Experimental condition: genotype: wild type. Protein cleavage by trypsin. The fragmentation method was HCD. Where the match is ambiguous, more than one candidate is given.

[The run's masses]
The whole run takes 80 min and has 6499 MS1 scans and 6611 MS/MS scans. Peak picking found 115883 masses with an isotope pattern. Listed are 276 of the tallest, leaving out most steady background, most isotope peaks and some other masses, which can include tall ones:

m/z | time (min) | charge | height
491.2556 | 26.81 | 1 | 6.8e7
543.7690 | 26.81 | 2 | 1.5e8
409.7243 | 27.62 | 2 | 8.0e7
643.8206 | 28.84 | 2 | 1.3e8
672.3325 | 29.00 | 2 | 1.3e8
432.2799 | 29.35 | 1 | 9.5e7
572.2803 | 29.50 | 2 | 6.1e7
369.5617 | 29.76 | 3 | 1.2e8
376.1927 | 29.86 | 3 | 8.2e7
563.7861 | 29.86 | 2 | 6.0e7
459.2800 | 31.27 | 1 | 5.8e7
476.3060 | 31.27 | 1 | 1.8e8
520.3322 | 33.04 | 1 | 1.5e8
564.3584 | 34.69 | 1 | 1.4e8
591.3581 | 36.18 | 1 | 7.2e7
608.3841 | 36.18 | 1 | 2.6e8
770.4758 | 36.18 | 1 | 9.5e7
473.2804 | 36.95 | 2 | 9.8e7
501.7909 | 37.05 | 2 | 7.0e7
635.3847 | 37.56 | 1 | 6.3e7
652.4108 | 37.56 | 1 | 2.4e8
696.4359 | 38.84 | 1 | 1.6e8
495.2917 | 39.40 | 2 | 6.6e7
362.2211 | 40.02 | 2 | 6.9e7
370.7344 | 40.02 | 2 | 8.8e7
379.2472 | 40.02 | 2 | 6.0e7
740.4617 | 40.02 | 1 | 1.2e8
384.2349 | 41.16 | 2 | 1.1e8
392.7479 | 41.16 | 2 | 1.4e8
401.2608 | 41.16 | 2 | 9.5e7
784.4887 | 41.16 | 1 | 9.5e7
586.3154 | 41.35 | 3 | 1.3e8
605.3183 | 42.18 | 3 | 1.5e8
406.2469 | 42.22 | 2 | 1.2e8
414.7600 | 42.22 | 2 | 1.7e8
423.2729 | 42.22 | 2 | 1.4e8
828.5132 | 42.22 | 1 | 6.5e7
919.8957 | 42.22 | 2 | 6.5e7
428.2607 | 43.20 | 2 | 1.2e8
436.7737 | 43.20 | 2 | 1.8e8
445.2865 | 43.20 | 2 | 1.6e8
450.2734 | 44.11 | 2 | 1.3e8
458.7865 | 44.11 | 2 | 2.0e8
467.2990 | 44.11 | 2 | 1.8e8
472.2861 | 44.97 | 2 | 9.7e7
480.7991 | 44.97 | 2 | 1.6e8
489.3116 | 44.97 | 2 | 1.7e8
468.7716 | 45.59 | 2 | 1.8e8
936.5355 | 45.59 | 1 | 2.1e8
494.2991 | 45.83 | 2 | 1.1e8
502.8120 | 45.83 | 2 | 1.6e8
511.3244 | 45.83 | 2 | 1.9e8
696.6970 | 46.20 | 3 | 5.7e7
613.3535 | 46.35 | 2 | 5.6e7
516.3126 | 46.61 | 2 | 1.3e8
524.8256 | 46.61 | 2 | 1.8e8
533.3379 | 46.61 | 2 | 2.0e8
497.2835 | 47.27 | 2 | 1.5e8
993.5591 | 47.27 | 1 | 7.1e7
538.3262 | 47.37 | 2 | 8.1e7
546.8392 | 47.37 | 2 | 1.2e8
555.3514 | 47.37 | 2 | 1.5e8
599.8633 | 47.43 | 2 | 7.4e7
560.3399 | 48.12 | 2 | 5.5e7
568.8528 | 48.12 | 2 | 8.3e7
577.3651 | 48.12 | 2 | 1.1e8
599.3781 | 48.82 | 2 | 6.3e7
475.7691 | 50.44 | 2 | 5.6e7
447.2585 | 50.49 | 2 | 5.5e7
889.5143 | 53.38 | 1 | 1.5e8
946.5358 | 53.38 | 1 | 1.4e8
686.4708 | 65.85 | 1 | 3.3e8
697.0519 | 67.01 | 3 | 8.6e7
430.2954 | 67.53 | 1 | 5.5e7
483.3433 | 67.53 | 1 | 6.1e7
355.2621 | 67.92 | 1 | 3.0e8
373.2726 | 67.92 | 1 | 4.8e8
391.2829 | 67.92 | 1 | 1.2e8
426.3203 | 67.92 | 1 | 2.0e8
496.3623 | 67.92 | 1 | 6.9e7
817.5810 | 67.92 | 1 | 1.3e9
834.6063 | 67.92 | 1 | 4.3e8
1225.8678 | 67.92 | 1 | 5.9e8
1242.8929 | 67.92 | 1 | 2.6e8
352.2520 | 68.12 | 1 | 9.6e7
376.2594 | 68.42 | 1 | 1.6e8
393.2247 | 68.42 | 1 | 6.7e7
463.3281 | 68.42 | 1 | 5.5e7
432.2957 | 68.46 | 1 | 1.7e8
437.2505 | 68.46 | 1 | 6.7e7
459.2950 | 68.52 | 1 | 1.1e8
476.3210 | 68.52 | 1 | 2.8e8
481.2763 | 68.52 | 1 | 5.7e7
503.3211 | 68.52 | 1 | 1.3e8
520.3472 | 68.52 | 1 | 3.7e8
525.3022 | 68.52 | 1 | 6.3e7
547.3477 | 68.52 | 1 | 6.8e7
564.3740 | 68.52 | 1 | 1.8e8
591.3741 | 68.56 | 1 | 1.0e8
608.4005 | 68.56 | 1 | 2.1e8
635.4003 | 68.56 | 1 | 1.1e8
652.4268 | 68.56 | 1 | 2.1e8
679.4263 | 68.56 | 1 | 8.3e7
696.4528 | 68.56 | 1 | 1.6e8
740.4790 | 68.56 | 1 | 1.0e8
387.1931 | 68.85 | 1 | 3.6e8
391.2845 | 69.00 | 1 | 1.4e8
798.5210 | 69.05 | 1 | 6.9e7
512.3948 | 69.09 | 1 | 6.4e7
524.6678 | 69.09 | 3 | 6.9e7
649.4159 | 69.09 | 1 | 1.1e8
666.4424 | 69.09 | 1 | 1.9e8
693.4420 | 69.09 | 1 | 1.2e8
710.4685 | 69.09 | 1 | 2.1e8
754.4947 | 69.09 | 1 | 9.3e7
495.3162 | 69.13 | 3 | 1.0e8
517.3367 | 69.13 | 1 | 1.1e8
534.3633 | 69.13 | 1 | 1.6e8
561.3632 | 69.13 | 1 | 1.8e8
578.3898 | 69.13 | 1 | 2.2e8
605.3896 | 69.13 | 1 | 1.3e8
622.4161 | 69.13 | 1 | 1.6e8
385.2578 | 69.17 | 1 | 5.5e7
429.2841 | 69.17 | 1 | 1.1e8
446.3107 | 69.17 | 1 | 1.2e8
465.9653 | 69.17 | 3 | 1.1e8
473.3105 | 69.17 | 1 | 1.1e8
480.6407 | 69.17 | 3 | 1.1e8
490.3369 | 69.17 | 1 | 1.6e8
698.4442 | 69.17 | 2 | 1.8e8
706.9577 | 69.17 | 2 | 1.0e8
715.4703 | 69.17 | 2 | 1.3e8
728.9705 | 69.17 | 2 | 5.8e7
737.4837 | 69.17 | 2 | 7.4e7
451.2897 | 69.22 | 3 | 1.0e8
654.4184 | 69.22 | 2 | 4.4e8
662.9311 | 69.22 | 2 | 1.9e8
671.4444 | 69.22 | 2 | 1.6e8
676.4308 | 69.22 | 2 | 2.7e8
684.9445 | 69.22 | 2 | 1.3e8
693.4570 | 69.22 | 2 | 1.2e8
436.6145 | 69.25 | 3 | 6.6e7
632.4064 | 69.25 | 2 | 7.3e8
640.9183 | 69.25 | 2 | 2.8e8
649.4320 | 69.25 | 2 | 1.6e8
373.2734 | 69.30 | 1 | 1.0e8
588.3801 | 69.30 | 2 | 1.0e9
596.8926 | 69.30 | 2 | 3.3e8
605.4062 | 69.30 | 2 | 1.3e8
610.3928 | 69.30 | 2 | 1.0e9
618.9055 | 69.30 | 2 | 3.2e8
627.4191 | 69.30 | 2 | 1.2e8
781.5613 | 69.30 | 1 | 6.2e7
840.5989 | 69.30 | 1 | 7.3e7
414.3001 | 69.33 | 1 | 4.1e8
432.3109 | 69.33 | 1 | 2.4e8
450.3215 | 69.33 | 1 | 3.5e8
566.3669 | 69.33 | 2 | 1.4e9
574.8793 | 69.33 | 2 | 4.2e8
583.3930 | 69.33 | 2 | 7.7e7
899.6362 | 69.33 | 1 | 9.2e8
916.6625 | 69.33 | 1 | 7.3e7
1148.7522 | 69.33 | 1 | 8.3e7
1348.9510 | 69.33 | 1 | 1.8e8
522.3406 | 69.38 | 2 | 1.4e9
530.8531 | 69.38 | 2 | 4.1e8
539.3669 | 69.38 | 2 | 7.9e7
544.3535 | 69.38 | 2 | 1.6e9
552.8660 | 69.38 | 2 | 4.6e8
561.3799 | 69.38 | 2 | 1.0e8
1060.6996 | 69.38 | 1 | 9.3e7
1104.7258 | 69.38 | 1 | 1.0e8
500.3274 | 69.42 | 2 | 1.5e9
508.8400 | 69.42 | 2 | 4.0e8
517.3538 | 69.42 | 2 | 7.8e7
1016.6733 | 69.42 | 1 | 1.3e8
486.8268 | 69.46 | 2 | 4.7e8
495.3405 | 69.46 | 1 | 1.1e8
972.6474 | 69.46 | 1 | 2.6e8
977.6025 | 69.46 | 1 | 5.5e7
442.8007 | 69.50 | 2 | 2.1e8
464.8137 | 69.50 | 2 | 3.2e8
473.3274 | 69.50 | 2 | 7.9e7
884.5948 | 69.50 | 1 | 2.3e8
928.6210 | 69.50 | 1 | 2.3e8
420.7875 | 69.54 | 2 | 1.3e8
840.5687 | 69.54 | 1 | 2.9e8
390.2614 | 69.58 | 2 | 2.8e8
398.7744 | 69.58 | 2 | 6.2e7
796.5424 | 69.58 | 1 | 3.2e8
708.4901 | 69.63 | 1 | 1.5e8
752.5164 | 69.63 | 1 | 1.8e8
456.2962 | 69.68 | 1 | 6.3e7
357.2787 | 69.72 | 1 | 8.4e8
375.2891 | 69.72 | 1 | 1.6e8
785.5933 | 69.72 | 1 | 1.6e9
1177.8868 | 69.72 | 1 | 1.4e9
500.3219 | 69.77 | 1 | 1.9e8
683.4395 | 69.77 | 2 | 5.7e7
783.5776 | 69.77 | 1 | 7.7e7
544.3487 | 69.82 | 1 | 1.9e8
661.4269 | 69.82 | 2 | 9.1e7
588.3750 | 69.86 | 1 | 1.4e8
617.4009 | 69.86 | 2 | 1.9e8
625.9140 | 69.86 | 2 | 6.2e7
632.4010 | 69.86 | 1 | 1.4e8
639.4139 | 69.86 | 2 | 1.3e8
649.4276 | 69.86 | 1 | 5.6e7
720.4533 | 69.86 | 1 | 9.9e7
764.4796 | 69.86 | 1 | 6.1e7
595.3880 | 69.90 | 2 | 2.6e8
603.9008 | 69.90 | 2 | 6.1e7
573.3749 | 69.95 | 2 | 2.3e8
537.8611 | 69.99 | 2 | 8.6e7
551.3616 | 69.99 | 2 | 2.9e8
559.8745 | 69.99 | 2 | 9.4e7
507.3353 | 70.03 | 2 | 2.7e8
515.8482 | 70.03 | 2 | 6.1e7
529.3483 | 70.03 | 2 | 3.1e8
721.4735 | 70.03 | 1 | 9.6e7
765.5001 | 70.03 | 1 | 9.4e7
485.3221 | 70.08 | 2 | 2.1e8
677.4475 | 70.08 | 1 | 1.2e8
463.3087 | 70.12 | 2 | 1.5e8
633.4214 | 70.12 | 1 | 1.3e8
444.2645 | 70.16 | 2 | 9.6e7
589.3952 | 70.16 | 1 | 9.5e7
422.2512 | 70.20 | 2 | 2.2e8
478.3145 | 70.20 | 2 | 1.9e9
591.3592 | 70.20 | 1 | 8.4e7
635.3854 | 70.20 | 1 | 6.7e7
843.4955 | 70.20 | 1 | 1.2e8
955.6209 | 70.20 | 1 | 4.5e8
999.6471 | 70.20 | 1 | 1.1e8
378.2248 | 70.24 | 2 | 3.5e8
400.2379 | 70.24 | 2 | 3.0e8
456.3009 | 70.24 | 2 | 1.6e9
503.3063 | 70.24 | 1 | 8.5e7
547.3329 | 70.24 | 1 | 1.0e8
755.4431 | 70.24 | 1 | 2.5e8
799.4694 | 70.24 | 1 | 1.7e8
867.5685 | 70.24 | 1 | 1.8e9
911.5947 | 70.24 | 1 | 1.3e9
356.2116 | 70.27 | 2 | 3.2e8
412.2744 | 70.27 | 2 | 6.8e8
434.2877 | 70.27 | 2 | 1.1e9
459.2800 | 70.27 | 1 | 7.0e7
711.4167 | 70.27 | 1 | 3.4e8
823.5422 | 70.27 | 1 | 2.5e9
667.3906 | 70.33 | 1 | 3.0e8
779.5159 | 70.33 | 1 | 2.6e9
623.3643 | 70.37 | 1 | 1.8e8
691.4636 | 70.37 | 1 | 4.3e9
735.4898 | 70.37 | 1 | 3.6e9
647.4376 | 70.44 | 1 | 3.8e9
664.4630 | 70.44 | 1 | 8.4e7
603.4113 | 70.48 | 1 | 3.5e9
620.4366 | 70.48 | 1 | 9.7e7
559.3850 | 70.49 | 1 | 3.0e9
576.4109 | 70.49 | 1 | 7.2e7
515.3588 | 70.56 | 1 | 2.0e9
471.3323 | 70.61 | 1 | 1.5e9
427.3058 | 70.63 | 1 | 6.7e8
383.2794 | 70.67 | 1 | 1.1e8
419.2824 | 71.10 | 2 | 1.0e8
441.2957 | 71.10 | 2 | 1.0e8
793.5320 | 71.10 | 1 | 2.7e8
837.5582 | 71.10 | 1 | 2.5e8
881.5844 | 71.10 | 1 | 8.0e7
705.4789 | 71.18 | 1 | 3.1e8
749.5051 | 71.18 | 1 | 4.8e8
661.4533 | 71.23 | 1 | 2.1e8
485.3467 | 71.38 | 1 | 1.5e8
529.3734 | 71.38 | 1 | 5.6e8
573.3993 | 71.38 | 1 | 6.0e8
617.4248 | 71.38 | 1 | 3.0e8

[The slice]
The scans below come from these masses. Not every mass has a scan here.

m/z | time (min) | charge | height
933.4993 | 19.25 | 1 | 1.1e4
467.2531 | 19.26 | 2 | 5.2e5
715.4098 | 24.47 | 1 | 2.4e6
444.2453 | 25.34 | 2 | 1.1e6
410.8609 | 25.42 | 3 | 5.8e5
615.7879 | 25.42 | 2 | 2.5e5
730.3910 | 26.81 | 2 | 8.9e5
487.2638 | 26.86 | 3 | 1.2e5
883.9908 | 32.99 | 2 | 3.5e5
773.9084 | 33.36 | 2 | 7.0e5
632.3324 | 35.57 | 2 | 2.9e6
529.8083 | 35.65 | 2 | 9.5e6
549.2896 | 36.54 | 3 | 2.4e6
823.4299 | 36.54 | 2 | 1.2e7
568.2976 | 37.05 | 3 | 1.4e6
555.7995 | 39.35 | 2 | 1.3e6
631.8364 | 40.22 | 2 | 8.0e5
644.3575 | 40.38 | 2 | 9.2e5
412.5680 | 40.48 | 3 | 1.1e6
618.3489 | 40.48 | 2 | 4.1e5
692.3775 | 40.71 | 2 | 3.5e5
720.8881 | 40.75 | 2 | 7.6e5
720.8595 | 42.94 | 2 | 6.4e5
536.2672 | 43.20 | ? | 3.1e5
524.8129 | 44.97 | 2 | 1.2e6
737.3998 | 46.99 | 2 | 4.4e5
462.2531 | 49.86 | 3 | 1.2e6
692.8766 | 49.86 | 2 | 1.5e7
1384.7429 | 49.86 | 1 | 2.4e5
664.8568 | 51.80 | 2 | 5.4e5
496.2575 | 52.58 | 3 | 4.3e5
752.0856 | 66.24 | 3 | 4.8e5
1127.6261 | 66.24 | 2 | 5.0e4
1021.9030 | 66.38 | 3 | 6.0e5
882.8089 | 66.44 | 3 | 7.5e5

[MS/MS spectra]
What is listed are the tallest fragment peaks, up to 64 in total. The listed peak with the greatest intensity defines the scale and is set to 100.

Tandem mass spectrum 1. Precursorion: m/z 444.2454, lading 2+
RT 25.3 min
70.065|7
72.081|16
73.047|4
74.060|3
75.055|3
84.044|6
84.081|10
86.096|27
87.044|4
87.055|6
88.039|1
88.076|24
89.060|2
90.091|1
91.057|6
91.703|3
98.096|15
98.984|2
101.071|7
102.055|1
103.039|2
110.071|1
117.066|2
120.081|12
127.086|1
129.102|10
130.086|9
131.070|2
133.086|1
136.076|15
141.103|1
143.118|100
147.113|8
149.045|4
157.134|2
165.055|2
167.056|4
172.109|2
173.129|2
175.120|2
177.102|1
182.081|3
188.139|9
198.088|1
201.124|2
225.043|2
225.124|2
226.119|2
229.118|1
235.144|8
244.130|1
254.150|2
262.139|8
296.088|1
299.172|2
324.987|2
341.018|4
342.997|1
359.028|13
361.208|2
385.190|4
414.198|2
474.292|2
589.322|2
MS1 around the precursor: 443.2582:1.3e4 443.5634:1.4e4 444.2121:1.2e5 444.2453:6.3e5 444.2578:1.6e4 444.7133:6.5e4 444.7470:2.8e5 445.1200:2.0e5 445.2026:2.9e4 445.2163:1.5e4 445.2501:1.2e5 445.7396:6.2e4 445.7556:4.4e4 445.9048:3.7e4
Best candidate: [Carbamidomethyl]-LQDLVDK
P(correct): 55%
Other candidates: nothing close
Peak identities:
147.113,y1+
262.139,y2+
361.208,y3+
474.292,y4+
589.322,y5+
299.172,b2+
414.198,b3+
129.102,y1-H2O+
130.086,y1-NH3+
244.130,y2-H2O+
143.118,a1+
201.124,internal DL-CO
229.118,internal DL
72.081,Imm-V
84.044,Imm-Q-NH3
84.081,Imm-K-NH3
86.096,Imm-L/I
88.039,Imm-D
101.071,Imm-Q

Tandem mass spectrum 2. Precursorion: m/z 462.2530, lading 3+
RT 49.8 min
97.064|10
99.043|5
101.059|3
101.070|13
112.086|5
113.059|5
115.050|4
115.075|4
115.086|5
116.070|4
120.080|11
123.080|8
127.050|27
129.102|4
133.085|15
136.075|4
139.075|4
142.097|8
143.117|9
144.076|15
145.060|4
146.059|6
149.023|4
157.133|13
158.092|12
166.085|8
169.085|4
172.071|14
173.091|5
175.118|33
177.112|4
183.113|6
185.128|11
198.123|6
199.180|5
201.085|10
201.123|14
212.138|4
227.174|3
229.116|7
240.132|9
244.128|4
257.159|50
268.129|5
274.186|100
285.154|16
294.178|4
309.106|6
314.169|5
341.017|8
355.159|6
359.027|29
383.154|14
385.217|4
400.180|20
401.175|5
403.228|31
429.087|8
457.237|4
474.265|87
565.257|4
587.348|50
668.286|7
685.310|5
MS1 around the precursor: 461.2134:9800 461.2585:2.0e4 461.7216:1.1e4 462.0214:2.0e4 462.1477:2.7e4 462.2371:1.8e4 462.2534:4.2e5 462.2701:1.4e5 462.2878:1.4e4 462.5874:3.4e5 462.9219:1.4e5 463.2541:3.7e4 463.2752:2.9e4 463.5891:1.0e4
Best candidate: [Carbamidomethyl]-NLDLDGIIAEVR
P(correct): 85%
Other candidates: nothing close
Peak identities:
175.118,y1+
274.186,y2+
403.228,y3+
474.265,y4+
587.348,y5+
294.178,y5++
172.071,b1+
285.154,b2+
400.180,b3+
685.310,b6+
158.092,y1-NH3+
385.217,y3-H2O+
457.237,y4-NH3+
268.129,b2-NH3+
383.154,b3-NH3+
668.286,b6-NH3+
144.076,a1+
257.159,a2+
157.133,internal IA-CO
173.091,internal AE-CO
185.128,internal IA
199.180,internal II-CO
201.085,internal AE
201.123,internal LD-CO
227.174,internal II
229.116,internal LD
314.169,internal IAE
112.086,Imm-R-NH3

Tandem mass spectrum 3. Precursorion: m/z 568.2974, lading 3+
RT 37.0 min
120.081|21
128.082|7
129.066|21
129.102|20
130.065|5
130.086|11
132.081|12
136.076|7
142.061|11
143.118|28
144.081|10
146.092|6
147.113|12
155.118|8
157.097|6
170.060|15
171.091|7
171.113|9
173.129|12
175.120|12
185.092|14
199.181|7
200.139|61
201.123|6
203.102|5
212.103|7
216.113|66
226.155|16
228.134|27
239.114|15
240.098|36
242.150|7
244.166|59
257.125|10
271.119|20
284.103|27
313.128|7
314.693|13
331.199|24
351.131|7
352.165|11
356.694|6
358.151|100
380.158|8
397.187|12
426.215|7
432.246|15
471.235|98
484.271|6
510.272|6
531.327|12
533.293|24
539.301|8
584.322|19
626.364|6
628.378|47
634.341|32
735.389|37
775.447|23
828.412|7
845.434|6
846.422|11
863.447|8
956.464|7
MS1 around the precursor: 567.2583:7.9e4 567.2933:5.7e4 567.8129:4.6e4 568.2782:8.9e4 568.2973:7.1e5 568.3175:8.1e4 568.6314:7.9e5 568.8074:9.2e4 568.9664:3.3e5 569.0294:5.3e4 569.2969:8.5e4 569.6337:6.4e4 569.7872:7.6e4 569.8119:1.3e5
Best candidate: [Carbamidomethyl]-WNLLQQQTTTTSPK
P(correct): 75%
Other candidates: nothing close
Peak identities:
147.113,y1+
244.166,y2+
331.199,y3+
432.246,y4+
533.293,y5+
634.341,y6+
735.389,y7+
863.447,y8+
358.151,b2+
471.235,b3+
584.322,b4+
129.102,y1-H2O+
130.086,y1-NH3+
226.155,y2-H2O+
157.097,y3-H2O++
845.434,y8-H2O+
846.422,y8-NH3+
216.113,a1+
185.092,internal SP
200.139,internal NL-CO
203.102,internal TT
228.134,internal NL
242.150,internal LQ
257.125,internal QQ

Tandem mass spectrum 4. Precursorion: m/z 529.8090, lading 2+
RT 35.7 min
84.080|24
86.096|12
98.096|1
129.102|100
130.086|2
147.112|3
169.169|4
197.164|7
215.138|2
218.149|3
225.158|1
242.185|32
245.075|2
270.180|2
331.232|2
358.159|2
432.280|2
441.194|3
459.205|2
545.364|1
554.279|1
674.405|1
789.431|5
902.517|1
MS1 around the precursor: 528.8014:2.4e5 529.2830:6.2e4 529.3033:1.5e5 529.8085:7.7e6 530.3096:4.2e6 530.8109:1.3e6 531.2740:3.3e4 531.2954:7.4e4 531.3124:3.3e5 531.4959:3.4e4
Best candidate: [Carbamidomethyl]-VLDELTLAK
P(correct): 75%
Other candidates: nothing close
Peak identities:
147.112,y1+
218.149,y2+
331.232,y3+
432.280,y4+
545.364,y5+
674.405,y6+
789.431,y7+
902.517,y8+
270.180,b2+
130.086,y1-NH3+
129.102,a1+
242.185,a2+
215.138,internal LT
245.075,internal DE
358.159,internal LDE
459.205,internal DELT
84.080,Imm-K-NH3
86.096,Imm-L/I

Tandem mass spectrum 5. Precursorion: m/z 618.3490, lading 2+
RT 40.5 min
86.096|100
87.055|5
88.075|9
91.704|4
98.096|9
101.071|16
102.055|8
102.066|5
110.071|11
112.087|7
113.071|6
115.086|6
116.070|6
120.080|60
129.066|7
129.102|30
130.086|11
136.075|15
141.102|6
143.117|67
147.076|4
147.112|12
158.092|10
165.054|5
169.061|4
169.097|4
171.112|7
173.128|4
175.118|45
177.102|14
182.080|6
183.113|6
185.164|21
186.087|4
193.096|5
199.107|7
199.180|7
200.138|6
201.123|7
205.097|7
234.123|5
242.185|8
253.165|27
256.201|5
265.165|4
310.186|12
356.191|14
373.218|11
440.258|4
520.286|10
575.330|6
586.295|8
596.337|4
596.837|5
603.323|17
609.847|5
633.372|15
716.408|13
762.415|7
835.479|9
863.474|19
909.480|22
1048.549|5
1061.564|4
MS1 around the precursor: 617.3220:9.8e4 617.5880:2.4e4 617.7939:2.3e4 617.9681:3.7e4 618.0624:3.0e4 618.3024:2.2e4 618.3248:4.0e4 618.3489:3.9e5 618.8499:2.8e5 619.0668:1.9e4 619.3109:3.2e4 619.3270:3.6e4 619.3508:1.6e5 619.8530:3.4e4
Best candidate: [Carbamidomethyl]-IRFEIFPTR
P(correct): 85%
Other candidates: nothing close
Peak identities:
175.118,y1+
373.218,y3+
520.286,y4+
633.372,y5+
762.415,y6+
909.480,y7+
171.112,b1+
603.323,b4+
716.408,b5+
863.474,b6+
158.092,y1-NH3+
356.191,y3-NH3+
1048.549,y8-NH3+
310.186,b2-NH3+
586.295,b4-NH3+
143.117,a1+
575.330,a4+
835.479,a6+
199.107,internal PT
86.096,Imm-L/I
102.055,Imm-E
112.087,Imm-R-NH3
120.080,Imm-F

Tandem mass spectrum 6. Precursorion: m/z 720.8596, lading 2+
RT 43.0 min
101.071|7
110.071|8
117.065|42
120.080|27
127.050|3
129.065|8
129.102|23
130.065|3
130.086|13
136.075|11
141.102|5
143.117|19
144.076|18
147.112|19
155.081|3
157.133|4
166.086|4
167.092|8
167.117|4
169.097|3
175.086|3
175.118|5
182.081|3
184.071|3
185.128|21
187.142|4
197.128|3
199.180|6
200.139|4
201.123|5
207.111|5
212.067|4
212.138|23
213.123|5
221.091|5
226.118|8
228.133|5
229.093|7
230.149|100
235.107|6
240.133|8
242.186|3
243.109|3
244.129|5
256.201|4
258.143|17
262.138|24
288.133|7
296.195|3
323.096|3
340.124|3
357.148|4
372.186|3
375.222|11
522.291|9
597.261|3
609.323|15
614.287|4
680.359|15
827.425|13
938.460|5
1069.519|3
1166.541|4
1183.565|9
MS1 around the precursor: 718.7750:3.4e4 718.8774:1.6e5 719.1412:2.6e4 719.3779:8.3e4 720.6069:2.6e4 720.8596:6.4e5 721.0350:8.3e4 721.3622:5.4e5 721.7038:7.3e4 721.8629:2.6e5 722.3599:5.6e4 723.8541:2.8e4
Best candidate: [Carbamidomethyl]-SLNNQFASFIDK
P(correct): 70%
Other candidates: nothing close
Peak identities:
147.112,y1+
262.138,y2+
375.222,y3+
522.291,y4+
609.323,y5+
680.359,y6+
827.425,y7+
1069.519,y9+
1183.565,y10+
258.143,b2+
372.186,b3+
614.287,b5+
129.102,y1-H2O+
130.086,y1-NH3+
244.129,y2-H2O+
938.460,y8-NH3+
1166.541,y10-NH3+
240.133,b2-H2O+
597.261,b5-NH3+
117.065,a1+
230.149,a2+
200.139,internal LN-CO
207.111,internal SF-CO
228.133,internal LN
229.093,internal NN
235.107,internal SF
243.109,internal NQ
357.148,internal NNQ
101.071,Imm-Q
120.080,Imm-F

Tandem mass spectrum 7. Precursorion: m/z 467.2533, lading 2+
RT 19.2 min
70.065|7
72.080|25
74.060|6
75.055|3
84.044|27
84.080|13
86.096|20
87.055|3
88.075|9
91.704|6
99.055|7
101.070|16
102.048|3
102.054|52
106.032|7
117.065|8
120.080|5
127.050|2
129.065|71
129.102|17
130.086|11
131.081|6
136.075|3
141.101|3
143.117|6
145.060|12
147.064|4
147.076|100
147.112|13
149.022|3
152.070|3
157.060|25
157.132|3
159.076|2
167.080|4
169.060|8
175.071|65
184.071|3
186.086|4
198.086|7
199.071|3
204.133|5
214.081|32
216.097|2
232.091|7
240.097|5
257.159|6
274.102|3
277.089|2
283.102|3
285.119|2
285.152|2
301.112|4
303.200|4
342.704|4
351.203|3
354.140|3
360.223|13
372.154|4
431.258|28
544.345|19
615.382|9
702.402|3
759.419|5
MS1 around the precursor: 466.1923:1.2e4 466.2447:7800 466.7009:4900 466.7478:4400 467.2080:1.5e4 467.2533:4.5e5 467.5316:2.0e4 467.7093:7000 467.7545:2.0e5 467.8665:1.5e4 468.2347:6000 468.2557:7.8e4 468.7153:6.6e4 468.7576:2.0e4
Best candidate: SSGSAIAGGVK
P(correct): 99%
Other candidates: nothing close
Peak identities:
147.112,y1+
303.200,y3+
360.223,y4+
431.258,y5+
544.345,y6+
615.382,y7+
702.402,y8+
175.071,b2+
232.091,b3+
129.102,y1-H2O+
130.086,y1-NH3+
342.704,y8-H2O++
157.060,b2-H2O+
214.081,b3-H2O+
301.112,b4-H2O+
372.154,b5-H2O+
147.076,a2+
101.070,internal AG-CO
117.065,internal SG-CO
127.050,internal SG-H2O
129.065,internal AG
131.081,internal SA-CO
145.060,internal SG
159.076,internal SA
186.086,internal AGG
198.086,internal GSA-H2O
216.097,internal GSA
285.152,internal AGGV
72.080,Imm-V
84.080,Imm-K-NH3
86.096,Imm-L/I

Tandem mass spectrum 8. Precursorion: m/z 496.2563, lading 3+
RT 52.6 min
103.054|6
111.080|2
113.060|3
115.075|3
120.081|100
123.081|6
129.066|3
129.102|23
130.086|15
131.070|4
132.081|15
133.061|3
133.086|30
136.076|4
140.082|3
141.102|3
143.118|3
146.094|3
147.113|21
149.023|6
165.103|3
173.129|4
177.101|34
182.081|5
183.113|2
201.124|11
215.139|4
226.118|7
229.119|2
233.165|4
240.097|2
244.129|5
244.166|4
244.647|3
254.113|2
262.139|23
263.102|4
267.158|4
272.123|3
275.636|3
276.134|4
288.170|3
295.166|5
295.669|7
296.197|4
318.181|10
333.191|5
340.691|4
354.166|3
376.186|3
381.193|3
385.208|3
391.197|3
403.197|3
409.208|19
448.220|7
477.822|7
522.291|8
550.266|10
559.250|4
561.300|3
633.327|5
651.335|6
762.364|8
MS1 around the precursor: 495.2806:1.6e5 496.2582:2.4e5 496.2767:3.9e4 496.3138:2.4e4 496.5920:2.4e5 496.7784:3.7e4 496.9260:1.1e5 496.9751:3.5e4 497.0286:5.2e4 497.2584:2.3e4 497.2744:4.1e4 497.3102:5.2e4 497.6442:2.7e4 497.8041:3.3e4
Best candidate: [Carbamidomethyl]-FKDIFQEIFDK
P(correct): 70%
Other candidates: nothing close
Peak identities:
147.113,y1+
262.139,y2+
409.208,y3+
522.291,y4+
651.335,y5+
333.191,b2+
448.220,b3+
561.300,b4+
129.102,y1-H2O+
130.086,y1-NH3+
244.129,y2-H2O+
391.197,y3-H2O+
633.327,y5-H2O+
762.364,y6-NH3+
381.193,y6-H2O++
177.101,a1+
201.124,internal DI-CO
229.119,internal DI
263.102,internal FD
276.134,internal FQ
376.186,internal DIF
120.081,Imm-F

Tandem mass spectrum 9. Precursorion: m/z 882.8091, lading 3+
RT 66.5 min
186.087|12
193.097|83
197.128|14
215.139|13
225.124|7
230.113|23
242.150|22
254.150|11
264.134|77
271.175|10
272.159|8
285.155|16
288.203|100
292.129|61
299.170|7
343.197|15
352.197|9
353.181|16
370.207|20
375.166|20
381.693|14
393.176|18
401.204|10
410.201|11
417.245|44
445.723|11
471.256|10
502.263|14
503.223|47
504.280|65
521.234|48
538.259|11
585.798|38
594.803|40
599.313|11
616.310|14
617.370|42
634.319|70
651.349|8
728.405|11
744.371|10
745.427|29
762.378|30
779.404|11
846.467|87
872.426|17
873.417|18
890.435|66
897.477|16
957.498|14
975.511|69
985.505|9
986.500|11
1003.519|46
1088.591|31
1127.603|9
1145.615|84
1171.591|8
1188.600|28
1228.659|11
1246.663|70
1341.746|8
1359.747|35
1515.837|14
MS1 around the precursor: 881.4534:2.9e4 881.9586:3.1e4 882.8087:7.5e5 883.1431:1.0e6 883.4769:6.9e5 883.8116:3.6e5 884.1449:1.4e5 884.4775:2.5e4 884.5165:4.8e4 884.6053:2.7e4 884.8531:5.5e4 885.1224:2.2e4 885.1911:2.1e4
Best candidate: [Carbamidomethyl]-YATQLQQIQGVITGLETQLSELR
P(correct): 70%
Other candidates: nothing close
Peak identities:
288.203,y2+
417.245,y3+
504.280,y4+
745.427,y6+
846.467,y7+
975.511,y8+
1088.591,y9+
1145.615,y10+
1246.663,y11+
1359.747,y12+
1515.837,y14+
292.129,b2+
393.176,b3+
521.234,b4+
634.319,b5+
762.378,b6+
890.435,b7+
1003.519,b8+
1188.600,b10+
271.175,y2-NH3+
957.498,y8-H2O+
1228.659,y11-H2O+
1341.746,y12-H2O+
375.166,b3-H2O+
503.223,b4-H2O+
616.310,b5-H2O+
744.371,b6-H2O+
872.426,b7-H2O+
873.417,b7-NH3+
985.505,b8-H2O+
986.500,b8-NH3+
193.097,a1+
264.134,a2+
186.087,internal QG
197.128,internal IT-H2O
215.139,internal IT
230.113,internal TQ
242.150,internal QL
254.150,internal ITG-H2O
272.159,internal ITG
285.155,internal QGV
299.170,internal IQG
343.197,internal TQL
370.207,internal QLQ
401.204,internal TGLE
471.256,internal TQLQ

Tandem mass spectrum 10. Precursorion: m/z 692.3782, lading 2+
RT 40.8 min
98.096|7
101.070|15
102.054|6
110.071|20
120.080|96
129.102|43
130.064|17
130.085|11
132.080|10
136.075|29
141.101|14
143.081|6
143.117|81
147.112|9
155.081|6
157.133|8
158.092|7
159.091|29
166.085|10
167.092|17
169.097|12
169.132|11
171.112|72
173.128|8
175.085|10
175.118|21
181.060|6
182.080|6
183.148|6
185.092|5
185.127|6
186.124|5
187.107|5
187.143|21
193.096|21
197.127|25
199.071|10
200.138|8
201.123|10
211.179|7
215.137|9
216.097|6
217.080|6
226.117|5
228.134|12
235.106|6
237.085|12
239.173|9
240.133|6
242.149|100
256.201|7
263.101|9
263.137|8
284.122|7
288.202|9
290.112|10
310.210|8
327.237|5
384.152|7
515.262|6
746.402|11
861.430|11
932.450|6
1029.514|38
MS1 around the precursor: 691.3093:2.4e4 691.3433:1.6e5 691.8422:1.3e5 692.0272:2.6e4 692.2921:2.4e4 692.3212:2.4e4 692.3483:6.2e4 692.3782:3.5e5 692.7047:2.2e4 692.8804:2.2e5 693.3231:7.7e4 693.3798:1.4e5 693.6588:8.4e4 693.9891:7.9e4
Best candidate: GIALPADTVEELR
P(correct): 99%
Other candidates: nothing close
Peak identities:
175.118,y1+
288.202,y2+
746.402,y6+
861.430,y7+
1029.514,y9+
515.262,y9++
171.112,b2+
242.149,b3+
158.092,y1-NH3+
143.117,a2+
284.122,internal PAD
102.054,Imm-E

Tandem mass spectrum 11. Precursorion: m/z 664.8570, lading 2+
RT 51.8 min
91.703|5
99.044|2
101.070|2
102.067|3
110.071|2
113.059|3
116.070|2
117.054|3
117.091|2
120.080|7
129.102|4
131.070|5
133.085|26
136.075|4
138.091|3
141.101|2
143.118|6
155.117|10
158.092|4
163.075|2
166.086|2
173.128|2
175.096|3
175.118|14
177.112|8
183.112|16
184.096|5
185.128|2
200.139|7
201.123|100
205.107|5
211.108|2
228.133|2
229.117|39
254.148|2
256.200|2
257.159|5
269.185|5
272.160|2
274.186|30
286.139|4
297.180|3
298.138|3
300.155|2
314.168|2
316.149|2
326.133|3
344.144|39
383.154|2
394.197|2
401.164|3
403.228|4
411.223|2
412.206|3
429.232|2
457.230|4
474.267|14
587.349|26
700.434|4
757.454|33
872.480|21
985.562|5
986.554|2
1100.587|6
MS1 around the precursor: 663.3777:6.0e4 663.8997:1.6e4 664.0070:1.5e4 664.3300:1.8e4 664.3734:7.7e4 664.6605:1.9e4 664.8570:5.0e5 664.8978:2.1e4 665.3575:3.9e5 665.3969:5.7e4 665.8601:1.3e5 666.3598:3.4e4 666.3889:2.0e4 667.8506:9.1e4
Compared with scan 2, the neutral mass is about 56.04 Da lighter. The peaks in common include scan 2's y1+, y2+, y3+, y4+ and y5+. Shifted by that mass: that scan's b2+ to 229.117, b3+ to 344.144.
Best candidate: N[Deamidated]LDLDGIIAEVR
P(correct): 98%
Other candidates: nothing close
Peak identities:
175.118,y1+
274.186,y2+
403.228,y3+
474.267,y4+
587.349,y5+
700.434,y6+
757.454,y7+
872.480,y8+
985.562,y9+
1100.587,y10+
229.117,b2+
344.144,b3+
457.230,b4+
158.092,y1-NH3+
257.159,y2-NH3+
211.108,b2-H2O+
326.133,b3-H2O+
201.123,a2+
316.149,a3+
429.232,a4+
185.128,internal IA
286.139,internal LDG
300.155,internal AEV
314.168,internal IAE
401.164,internal DLDG

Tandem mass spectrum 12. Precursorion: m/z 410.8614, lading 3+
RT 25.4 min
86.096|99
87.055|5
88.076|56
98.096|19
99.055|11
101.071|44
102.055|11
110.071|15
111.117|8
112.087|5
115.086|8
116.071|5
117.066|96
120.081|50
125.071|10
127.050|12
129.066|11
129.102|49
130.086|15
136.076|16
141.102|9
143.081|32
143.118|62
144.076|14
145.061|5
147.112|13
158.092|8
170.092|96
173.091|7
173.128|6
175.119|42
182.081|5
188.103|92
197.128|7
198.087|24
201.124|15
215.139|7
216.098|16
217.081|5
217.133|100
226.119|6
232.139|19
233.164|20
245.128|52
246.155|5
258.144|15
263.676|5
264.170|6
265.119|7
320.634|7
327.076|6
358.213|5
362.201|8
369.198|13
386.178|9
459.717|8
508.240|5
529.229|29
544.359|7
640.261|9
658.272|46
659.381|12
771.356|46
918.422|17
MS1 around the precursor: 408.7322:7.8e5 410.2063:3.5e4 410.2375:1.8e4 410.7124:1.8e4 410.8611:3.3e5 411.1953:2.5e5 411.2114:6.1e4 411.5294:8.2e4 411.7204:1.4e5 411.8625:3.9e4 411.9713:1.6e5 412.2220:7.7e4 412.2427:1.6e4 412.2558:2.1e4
Best candidate: [Carbamidomethyl]-SAPFIEC[Carbamidomethyl]HGR
P(correct): 85%
Other candidates: nothing close
Peak identities:
175.119,y1+
232.139,y2+
369.198,y3+
529.229,y4+
265.119,y4++
658.272,y5+
771.356,y6+
386.178,y6++
918.422,y7+
459.717,y7++
508.240,y8++
145.061,b1+
216.098,b2+
158.092,y1-NH3+
640.261,y5-H2O+
320.634,y5-H2O++
198.087,b2-H2O+
117.066,a1+
188.103,a2+
217.133,internal PF-CO
245.128,internal PF
358.213,internal PFI
86.096,Imm-L/I
102.055,Imm-E
110.071,Imm-H
112.087,Imm-R-NH3
120.081,Imm-F

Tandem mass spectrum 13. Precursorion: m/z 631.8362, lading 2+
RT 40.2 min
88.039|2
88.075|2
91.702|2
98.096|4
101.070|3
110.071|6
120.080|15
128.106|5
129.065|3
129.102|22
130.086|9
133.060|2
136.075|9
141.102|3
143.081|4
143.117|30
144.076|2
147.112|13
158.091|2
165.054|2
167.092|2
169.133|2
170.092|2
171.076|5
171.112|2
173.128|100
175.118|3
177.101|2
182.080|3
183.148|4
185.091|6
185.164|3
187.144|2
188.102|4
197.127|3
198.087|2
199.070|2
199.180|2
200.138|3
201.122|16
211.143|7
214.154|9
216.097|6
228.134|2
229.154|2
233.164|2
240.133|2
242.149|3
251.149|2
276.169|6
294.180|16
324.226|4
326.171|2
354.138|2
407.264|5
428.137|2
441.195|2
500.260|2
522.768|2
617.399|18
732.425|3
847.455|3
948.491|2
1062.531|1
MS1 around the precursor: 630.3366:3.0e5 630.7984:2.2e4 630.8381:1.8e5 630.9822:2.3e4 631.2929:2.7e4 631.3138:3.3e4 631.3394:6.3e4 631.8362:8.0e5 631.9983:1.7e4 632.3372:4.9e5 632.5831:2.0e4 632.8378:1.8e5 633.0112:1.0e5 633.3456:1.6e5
Best candidate: SLNTDDPLIFK
P(correct): 99%
Other candidates: nothing close
Peak identities:
147.112,y1+
294.180,y2+
407.264,y3+
617.399,y5+
732.425,y6+
847.455,y7+
948.491,y8+
201.122,b2+
129.102,y1-H2O+
130.086,y1-NH3+
276.169,y2-H2O+
522.768,y9-H2O++
173.128,a2+
183.148,internal PL-CO
188.102,internal NT-CO
198.087,internal NT-H2O
200.138,internal LN-CO
211.143,internal PL
216.097,internal NT
228.134,internal LN
324.226,internal PLI
326.171,internal DPL
441.195,internal DDPL
88.039,Imm-D
120.080,Imm-F

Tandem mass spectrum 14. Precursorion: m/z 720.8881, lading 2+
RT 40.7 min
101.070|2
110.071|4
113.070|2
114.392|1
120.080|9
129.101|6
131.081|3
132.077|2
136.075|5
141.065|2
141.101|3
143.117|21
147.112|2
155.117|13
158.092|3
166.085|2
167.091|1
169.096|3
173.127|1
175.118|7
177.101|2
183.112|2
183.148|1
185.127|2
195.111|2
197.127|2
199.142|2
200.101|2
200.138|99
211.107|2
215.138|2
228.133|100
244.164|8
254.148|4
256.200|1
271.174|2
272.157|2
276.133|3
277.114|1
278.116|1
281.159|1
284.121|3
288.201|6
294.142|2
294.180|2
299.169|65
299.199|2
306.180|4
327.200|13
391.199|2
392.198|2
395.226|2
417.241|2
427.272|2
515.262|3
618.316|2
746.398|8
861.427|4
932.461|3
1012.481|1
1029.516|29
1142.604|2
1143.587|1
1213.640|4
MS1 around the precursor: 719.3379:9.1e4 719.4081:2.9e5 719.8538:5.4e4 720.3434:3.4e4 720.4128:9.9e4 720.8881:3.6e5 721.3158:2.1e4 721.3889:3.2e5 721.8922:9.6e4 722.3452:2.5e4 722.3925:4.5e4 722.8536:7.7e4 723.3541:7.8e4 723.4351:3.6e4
Against scan 10, the neutral mass is about 57.02 Da heavier. Recurring here: that scan's y1+, y2+, y6+, y7+, y9+ and y9++. Moved by the same mass: that scan's b2+ to 228.133, b3+ to 299.169.
Best candidate: [Carbamidomethyl]-GIALPADTVEELR
P(correct): 60%
Other candidates: nothing close
Peak identities:
175.118,y1+
288.201,y2+
417.241,y3+
746.398,y6+
861.427,y7+
932.461,y8+
1029.516,y9+
515.262,y9++
1142.604,y10+
1213.640,y11+
228.133,b2+
299.169,b3+
158.092,y1-NH3+
1012.481,y9-NH3+
281.159,b3-H2O+
200.138,a2+
271.174,a3+
141.101,internal PA-CO
169.096,internal PA
185.127,internal IA
284.121,internal PAD

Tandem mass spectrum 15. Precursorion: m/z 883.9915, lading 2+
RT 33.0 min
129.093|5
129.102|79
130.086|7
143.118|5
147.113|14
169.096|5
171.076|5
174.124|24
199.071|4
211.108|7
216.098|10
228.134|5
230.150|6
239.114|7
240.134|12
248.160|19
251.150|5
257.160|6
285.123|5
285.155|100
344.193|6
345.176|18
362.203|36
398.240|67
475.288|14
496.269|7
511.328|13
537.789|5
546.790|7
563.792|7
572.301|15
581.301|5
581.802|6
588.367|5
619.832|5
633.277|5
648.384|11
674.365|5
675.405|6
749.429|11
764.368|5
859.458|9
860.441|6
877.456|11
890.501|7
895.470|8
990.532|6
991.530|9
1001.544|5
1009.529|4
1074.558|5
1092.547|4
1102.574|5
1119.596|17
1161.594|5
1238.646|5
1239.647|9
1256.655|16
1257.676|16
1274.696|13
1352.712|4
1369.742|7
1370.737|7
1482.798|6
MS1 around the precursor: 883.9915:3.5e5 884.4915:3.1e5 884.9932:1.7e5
Best candidate: [Carbamidomethyl]-VQLLHTQNTSLINTK
P(correct): 75%
Other candidates: nothing close
Peak identities:
147.113,y1+
248.160,y2+
362.203,y3+
475.288,y4+
588.367,y5+
675.405,y6+
890.501,y8+
1119.596,y10+
1256.655,y11+
1369.742,y12+
285.155,b2+
398.240,b3+
511.328,b4+
648.384,b5+
749.429,b6+
991.530,b8+
496.269,b8++
546.790,b9++
130.086,y1-NH3+
230.150,y2-H2O+
344.193,y3-H2O+
345.176,y3-NH3+
1102.574,y10-NH3+
1238.646,y11-H2O+
1239.647,y11-NH3+
619.832,y11-H2O++
1352.712,y12-NH3+
1074.558,b9-H2O+
537.789,b9-H2O++
1161.594,b10-H2O+
581.301,b10-H2O++
581.802,b10-NH3++
1274.696,b11-H2O+
129.102,a1+
257.160,a2+
216.098,internal NT
228.134,internal IN
239.114,internal HT
251.150,internal LH
1370.737,y12+ M+1

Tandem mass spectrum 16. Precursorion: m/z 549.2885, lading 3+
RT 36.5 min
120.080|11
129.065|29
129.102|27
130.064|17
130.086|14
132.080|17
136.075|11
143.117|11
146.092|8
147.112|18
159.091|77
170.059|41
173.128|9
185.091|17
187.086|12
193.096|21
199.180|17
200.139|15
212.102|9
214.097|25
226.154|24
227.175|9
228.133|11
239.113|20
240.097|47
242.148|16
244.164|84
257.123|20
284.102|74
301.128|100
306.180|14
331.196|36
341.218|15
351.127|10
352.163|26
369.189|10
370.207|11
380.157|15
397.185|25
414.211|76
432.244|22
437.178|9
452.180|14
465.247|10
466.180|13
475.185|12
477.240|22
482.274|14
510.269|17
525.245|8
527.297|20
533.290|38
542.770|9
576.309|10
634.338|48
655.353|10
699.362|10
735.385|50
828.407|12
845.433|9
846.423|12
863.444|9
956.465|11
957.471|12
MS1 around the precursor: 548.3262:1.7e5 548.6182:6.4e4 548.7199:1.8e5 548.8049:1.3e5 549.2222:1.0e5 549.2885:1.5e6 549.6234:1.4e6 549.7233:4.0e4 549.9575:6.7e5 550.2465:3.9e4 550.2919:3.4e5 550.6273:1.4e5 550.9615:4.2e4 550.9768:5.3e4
Best candidate: WNLLQQQTTTTSPK
P(correct): 99%
Other candidates: nothing close
Peak identities:
147.112,y1+
244.164,y2+
331.196,y3+
432.244,y4+
533.290,y5+
634.338,y6+
735.385,y7+
863.444,y8+
301.128,b2+
414.211,b3+
527.297,b4+
655.353,b5+
129.102,y1-H2O+
130.086,y1-NH3+
226.154,y2-H2O+
845.433,y8-H2O+
846.423,y8-NH3+
284.102,b2-NH3+
397.185,b3-NH3+
510.269,b4-NH3+
185.091,internal SP
199.180,internal LL-CO
200.139,internal NL-CO
227.175,internal LL
228.133,internal NL
242.148,internal LQ
257.123,internal QQ
341.218,internal NLL
370.207,internal LQQ
159.091,Imm-W

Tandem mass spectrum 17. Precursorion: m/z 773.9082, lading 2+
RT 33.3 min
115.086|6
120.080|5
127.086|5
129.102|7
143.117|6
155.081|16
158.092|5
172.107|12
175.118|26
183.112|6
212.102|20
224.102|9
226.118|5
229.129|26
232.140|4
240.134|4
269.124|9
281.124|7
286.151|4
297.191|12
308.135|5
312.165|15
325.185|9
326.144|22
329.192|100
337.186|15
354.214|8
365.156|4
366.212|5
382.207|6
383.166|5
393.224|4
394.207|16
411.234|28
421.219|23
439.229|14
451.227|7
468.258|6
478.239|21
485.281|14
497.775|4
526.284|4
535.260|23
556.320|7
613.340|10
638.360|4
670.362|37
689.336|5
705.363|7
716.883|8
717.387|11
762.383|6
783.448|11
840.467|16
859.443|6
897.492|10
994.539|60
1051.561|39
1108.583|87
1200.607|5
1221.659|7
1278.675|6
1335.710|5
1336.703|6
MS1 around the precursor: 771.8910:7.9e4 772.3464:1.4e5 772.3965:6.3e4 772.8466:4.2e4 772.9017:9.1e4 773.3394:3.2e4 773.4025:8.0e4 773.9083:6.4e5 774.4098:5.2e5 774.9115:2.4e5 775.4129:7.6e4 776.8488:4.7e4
Best candidate: GGPGGLGGPGGLGGAGVPGR
P(correct): 99%
Other candidates: nothing close
Peak identities:
175.118,y1+
232.140,y2+
329.192,y3+
485.281,y5+
556.320,y6+
613.340,y7+
670.362,y8+
783.448,y9+
840.467,y10+
897.492,y11+
994.539,y12+
497.775,y12++
1051.561,y13+
526.284,y13++
1108.583,y14+
1221.659,y15+
1278.675,y16+
1335.710,y17+
716.883,y18++
212.102,b3+
269.124,b4+
326.144,b5+
439.229,b6+
158.092,y1-NH3+
312.165,y3-NH3+
411.234,y4-NH3+
468.258,y5-NH3+
308.135,b5-H2O+
421.219,b6-H2O+
478.239,b7-H2O+
535.260,b8-H2O+
689.336,b10-H2O+
859.443,b12-H2O+
1200.607,b17-H2O+
127.086,internal GP-CO
155.081,internal GP
325.185,internal PGGL
382.207,internal PGGLG
717.387,y18++ M+1
1336.703,y17+ M+1

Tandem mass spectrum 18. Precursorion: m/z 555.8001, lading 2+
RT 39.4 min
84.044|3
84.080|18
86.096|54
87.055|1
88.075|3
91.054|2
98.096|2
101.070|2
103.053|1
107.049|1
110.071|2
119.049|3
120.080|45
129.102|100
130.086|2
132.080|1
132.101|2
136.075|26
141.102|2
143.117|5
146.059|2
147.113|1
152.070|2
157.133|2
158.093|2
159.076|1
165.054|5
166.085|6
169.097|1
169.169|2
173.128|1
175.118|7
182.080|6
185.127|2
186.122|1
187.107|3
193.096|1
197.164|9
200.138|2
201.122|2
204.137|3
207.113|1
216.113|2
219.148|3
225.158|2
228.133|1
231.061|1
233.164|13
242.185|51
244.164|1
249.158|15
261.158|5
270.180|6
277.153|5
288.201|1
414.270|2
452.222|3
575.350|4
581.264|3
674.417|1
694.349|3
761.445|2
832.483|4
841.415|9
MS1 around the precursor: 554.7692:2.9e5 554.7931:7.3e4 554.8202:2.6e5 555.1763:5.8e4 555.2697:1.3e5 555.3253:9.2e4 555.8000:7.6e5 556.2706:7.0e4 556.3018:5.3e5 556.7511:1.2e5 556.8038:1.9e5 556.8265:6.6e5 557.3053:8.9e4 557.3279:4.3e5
Best candidate: [Carbamidomethyl]-VIFLENYR
P(correct): 50%
Other candidates: nothing close
Peak identities:
175.118,y1+
452.222,y3+
581.264,y4+
694.349,y5+
841.415,y6+
270.180,b2+
158.093,y1-NH3+
129.102,a1+
242.185,a2+
233.164,internal IF-CO
261.158,internal IF
84.044,Imm-E-H2O
86.096,Imm-L/I
87.055,Imm-N
120.080,Imm-F
136.075,Imm-Y

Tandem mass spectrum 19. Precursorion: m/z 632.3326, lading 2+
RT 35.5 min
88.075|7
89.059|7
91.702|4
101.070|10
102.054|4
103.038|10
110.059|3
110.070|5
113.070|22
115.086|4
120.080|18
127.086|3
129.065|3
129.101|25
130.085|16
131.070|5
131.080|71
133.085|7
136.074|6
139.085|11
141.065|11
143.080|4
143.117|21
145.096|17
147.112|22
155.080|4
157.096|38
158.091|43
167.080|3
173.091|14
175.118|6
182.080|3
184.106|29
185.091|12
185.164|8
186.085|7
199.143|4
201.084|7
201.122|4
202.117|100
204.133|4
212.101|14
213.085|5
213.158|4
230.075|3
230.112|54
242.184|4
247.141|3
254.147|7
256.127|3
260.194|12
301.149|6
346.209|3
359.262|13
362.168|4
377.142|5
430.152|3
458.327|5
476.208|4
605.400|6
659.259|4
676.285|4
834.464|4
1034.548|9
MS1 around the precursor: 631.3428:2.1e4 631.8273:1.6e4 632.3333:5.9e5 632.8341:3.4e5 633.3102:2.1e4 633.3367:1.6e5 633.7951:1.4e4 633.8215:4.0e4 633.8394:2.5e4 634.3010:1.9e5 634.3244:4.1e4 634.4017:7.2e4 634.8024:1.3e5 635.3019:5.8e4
Best candidate: [Carbamidomethyl]-TAAENDFVVLK
P(correct): 75%
Other candidates: nothing close
Peak identities:
147.112,y1+
260.194,y2+
359.262,y3+
458.327,y4+
605.400,y5+
834.464,y7+
1034.548,y9+
230.112,b2+
301.149,b3+
659.259,b6+
129.101,y1-H2O+
130.085,y1-NH3+
242.184,y2-H2O+
212.101,b2-H2O+
131.080,a1+
202.117,a2+
115.086,internal AA-CO
143.080,internal AA
173.091,internal AE-CO
185.164,internal VL-CO
199.143,internal VV
201.084,internal AE
213.158,internal VL
230.075,internal ND
247.141,internal FV
346.209,internal FVV
362.168,internal DFV
377.142,internal NDF
430.152,internal AEND
476.208,internal NDFV
102.054,Imm-E
120.080,Imm-F

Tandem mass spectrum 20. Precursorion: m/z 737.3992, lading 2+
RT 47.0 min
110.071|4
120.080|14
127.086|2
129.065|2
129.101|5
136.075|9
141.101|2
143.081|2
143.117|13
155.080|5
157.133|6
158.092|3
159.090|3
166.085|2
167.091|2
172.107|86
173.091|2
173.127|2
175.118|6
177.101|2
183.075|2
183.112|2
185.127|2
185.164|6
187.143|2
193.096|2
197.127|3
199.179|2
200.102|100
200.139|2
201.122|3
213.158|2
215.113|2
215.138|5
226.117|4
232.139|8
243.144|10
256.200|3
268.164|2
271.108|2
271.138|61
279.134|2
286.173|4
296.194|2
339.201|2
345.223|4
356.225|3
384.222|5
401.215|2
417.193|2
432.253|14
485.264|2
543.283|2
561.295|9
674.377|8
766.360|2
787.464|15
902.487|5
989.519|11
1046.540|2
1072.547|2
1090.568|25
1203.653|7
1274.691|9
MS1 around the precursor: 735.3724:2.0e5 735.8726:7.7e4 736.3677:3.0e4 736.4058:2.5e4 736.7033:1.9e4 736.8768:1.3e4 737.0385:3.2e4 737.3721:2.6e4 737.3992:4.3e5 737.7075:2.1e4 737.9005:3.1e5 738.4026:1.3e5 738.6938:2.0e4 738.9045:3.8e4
Best candidate: [Carbamidomethyl]-AAAITSDLLESLGR
P(correct): 90%
Other candidates: nothing close
Peak identities:
175.118,y1+
232.139,y2+
345.223,y3+
432.253,y4+
561.295,y5+
674.377,y6+
787.464,y7+
902.487,y8+
989.519,y9+
1090.568,y10+
1203.653,y11+
1274.691,y12+
129.065,b1+
200.102,b2+
271.138,b3+
384.222,b4+
485.264,b5+
158.092,y1-NH3+
215.113,y2-NH3+
543.283,y5-H2O+
1072.547,y10-H2O+
172.107,a2+
243.144,a3+
356.225,a4+
143.081,internal AA
157.133,internal AI-CO
173.127,internal SL-CO
183.112,internal SL-H2O
185.127,internal AI
187.143,internal IT-CO
197.127,internal IT-H2O
201.122,internal SL
215.138,internal IT
268.164,internal AIT-H2O
286.173,internal AIT
417.193,internal ITSD

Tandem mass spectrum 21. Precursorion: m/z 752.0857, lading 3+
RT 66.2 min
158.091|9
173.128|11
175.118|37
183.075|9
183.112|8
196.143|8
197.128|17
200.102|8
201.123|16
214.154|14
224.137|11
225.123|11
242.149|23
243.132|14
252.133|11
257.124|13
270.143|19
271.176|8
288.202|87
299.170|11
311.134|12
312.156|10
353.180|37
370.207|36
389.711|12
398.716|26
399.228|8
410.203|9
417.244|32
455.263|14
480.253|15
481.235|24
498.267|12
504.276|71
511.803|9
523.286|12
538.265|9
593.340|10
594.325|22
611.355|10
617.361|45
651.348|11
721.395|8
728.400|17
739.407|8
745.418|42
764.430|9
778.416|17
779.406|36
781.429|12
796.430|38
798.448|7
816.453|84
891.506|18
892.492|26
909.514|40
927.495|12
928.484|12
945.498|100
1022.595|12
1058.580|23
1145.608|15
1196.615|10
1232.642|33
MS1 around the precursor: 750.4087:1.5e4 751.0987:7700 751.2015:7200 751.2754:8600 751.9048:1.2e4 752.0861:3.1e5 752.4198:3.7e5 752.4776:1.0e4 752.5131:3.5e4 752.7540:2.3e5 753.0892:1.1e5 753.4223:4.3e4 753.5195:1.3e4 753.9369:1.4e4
Best candidate: QLQQIQGLISSIEAQLSELR
P(correct): 99%
Other candidates: nothing close
Peak identities:
175.118,y1+
288.202,y2+
417.244,y3+
504.276,y4+
617.361,y5+
745.418,y6+
816.453,y7+
945.498,y8+
1058.580,y9+
1145.608,y10+
1232.642,y11+
242.149,b2+
370.207,b3+
498.267,b4+
611.355,b5+
739.407,b6+
796.430,b7+
909.514,b8+
1022.595,b9+
158.091,y1-NH3+
271.176,y2-NH3+
798.448,y7-H2O+
927.495,y8-H2O+
224.137,b2-H2O+
225.123,b2-NH3+
353.180,b3-NH3+
480.253,b4-H2O+
481.235,b4-NH3+
593.340,b5-H2O+
594.325,b5-NH3+
721.395,b6-H2O+
778.416,b7-H2O+
779.406,b7-NH3+
891.506,b8-H2O+
892.492,b8-NH3+
214.154,a2+
173.128,internal IS-CO
183.112,internal IS-H2O
200.102,internal AQ
201.123,internal IS
243.132,internal IE
257.124,internal QQ
299.170,internal IQG

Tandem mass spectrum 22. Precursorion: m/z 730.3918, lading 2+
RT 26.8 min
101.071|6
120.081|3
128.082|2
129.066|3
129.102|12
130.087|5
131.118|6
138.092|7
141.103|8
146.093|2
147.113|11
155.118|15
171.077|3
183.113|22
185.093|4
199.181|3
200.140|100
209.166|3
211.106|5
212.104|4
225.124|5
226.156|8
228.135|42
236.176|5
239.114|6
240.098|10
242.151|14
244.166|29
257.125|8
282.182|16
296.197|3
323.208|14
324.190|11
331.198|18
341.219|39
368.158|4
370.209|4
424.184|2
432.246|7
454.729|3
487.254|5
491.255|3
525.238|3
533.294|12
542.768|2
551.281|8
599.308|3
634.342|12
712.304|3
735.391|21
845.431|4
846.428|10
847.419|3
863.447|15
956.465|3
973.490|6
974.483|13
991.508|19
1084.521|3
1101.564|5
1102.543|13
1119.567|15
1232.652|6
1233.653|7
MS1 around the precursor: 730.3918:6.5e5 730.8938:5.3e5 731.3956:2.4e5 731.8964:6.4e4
Compared with scan 16, this peptide measures about 186.07 Da lighter. The peaks in common include that scan's y1+, y2+, y3+, y4+, y5+, y6+, y7+ and y8+. Moved by the same mass: scan 16's b3+ to 228.135 (b2+ here), b4+ to 341.219 (b3+ here).
Best candidate: NLLQQQTTTTSPK
P(correct): 99%
Other candidates: nothing close
Peak identities:
147.113,y1+
244.166,y2+
331.198,y3+
432.246,y4+
533.294,y5+
634.342,y6+
735.391,y7+
863.447,y8+
991.508,y9+
1119.567,y10+
1232.652,y11+
228.135,b2+
341.219,b3+
129.102,y1-H2O+
130.087,y1-NH3+
226.156,y2-H2O+
845.431,y8-H2O+
846.428,y8-NH3+
973.490,y9-H2O+
974.483,y9-NH3+
487.254,y9-H2O++
1101.564,y10-H2O+
1102.543,y10-NH3+
551.281,y10-H2O++
211.106,b2-NH3+
323.208,b3-H2O+
324.190,b3-NH3+
200.140,a2+
185.093,internal SP
242.151,internal LQ
257.125,internal QQ
370.209,internal LQQ
101.071,Imm-Q
1233.653,y11+ M+1

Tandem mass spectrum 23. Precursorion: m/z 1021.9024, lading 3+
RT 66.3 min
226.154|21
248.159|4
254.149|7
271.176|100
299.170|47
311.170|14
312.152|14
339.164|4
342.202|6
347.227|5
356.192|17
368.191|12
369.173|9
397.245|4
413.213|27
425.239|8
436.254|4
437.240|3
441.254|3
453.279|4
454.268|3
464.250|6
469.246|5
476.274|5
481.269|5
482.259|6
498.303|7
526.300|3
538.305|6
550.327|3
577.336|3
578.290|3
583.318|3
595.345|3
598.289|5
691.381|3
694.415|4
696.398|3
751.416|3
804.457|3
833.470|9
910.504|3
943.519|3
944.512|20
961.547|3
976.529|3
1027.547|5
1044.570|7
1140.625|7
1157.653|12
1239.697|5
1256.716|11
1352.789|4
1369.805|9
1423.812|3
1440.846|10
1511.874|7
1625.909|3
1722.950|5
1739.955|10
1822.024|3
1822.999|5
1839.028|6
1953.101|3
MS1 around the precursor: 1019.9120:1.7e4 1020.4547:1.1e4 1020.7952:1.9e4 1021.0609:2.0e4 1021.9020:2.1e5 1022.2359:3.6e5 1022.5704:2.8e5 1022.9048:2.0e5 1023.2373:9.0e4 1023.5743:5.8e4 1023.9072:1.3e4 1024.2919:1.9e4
Best candidate: unidentified

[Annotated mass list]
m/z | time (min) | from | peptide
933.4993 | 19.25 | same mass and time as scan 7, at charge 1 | SSGSAIAGGVK
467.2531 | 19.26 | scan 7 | SSGSAIAGGVK
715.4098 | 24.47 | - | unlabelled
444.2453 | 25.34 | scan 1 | [Carbamidomethyl]-LQDLVDK (uncertain)
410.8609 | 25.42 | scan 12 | [Carbamidomethyl]-SAPFIEC[Carbamidomethyl]HGR
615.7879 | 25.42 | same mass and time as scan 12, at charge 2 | [Carbamidomethyl]-SAPFIEC[Carbamidomethyl]HGR
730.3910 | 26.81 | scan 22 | NLLQQQTTTTSPK
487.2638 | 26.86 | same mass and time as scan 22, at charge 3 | NLLQQQTTTTSPK
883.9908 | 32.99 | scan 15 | [Carbamidomethyl]-VQLLHTQNTSLINTK (uncertain)
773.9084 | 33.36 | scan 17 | GGPGGLGGPGGLGGAGVPGR
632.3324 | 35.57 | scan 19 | [Carbamidomethyl]-TAAENDFVVLK (uncertain)
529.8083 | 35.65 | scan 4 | [Carbamidomethyl]-VLDELTLAK (uncertain)
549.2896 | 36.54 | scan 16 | WNLLQQQTTTTSPK
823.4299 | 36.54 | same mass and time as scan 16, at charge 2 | WNLLQQQTTTTSPK
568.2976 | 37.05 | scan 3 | [Carbamidomethyl]-WNLLQQQTTTTSPK (uncertain)
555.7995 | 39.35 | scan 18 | [Carbamidomethyl]-VIFLENYR (uncertain)
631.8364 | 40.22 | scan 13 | SLNTDDPLIFK
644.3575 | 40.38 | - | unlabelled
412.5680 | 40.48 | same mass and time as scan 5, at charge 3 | [Carbamidomethyl]-IRFEIFPTR
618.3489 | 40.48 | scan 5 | [Carbamidomethyl]-IRFEIFPTR
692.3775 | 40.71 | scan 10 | GIALPADTVEELR
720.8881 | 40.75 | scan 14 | [Carbamidomethyl]-GIALPADTVEELR (uncertain)
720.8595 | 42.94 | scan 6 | [Carbamidomethyl]-SLNNQFASFIDK (uncertain)
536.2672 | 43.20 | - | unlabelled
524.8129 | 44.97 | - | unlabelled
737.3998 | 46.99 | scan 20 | [Carbamidomethyl]-AAAITSDLLESLGR
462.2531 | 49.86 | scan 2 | [Carbamidomethyl]-NLDLDGIIAEVR
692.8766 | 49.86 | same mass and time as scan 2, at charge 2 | [Carbamidomethyl]-NLDLDGIIAEVR
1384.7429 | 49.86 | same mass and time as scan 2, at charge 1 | [Carbamidomethyl]-NLDLDGIIAEVR
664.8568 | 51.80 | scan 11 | N[Deamidated]LDLDGIIAEVR
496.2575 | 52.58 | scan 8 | [Carbamidomethyl]-FKDIFQEIFDK (uncertain)
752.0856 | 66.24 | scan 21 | QLQQIQGLISSIEAQLSELR
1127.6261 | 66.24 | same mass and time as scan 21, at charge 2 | QLQQIQGLISSIEAQLSELR
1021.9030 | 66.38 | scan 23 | unlabelled
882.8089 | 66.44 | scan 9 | [Carbamidomethyl]-YATQLQQIQGVITGLETQLSELR (uncertain)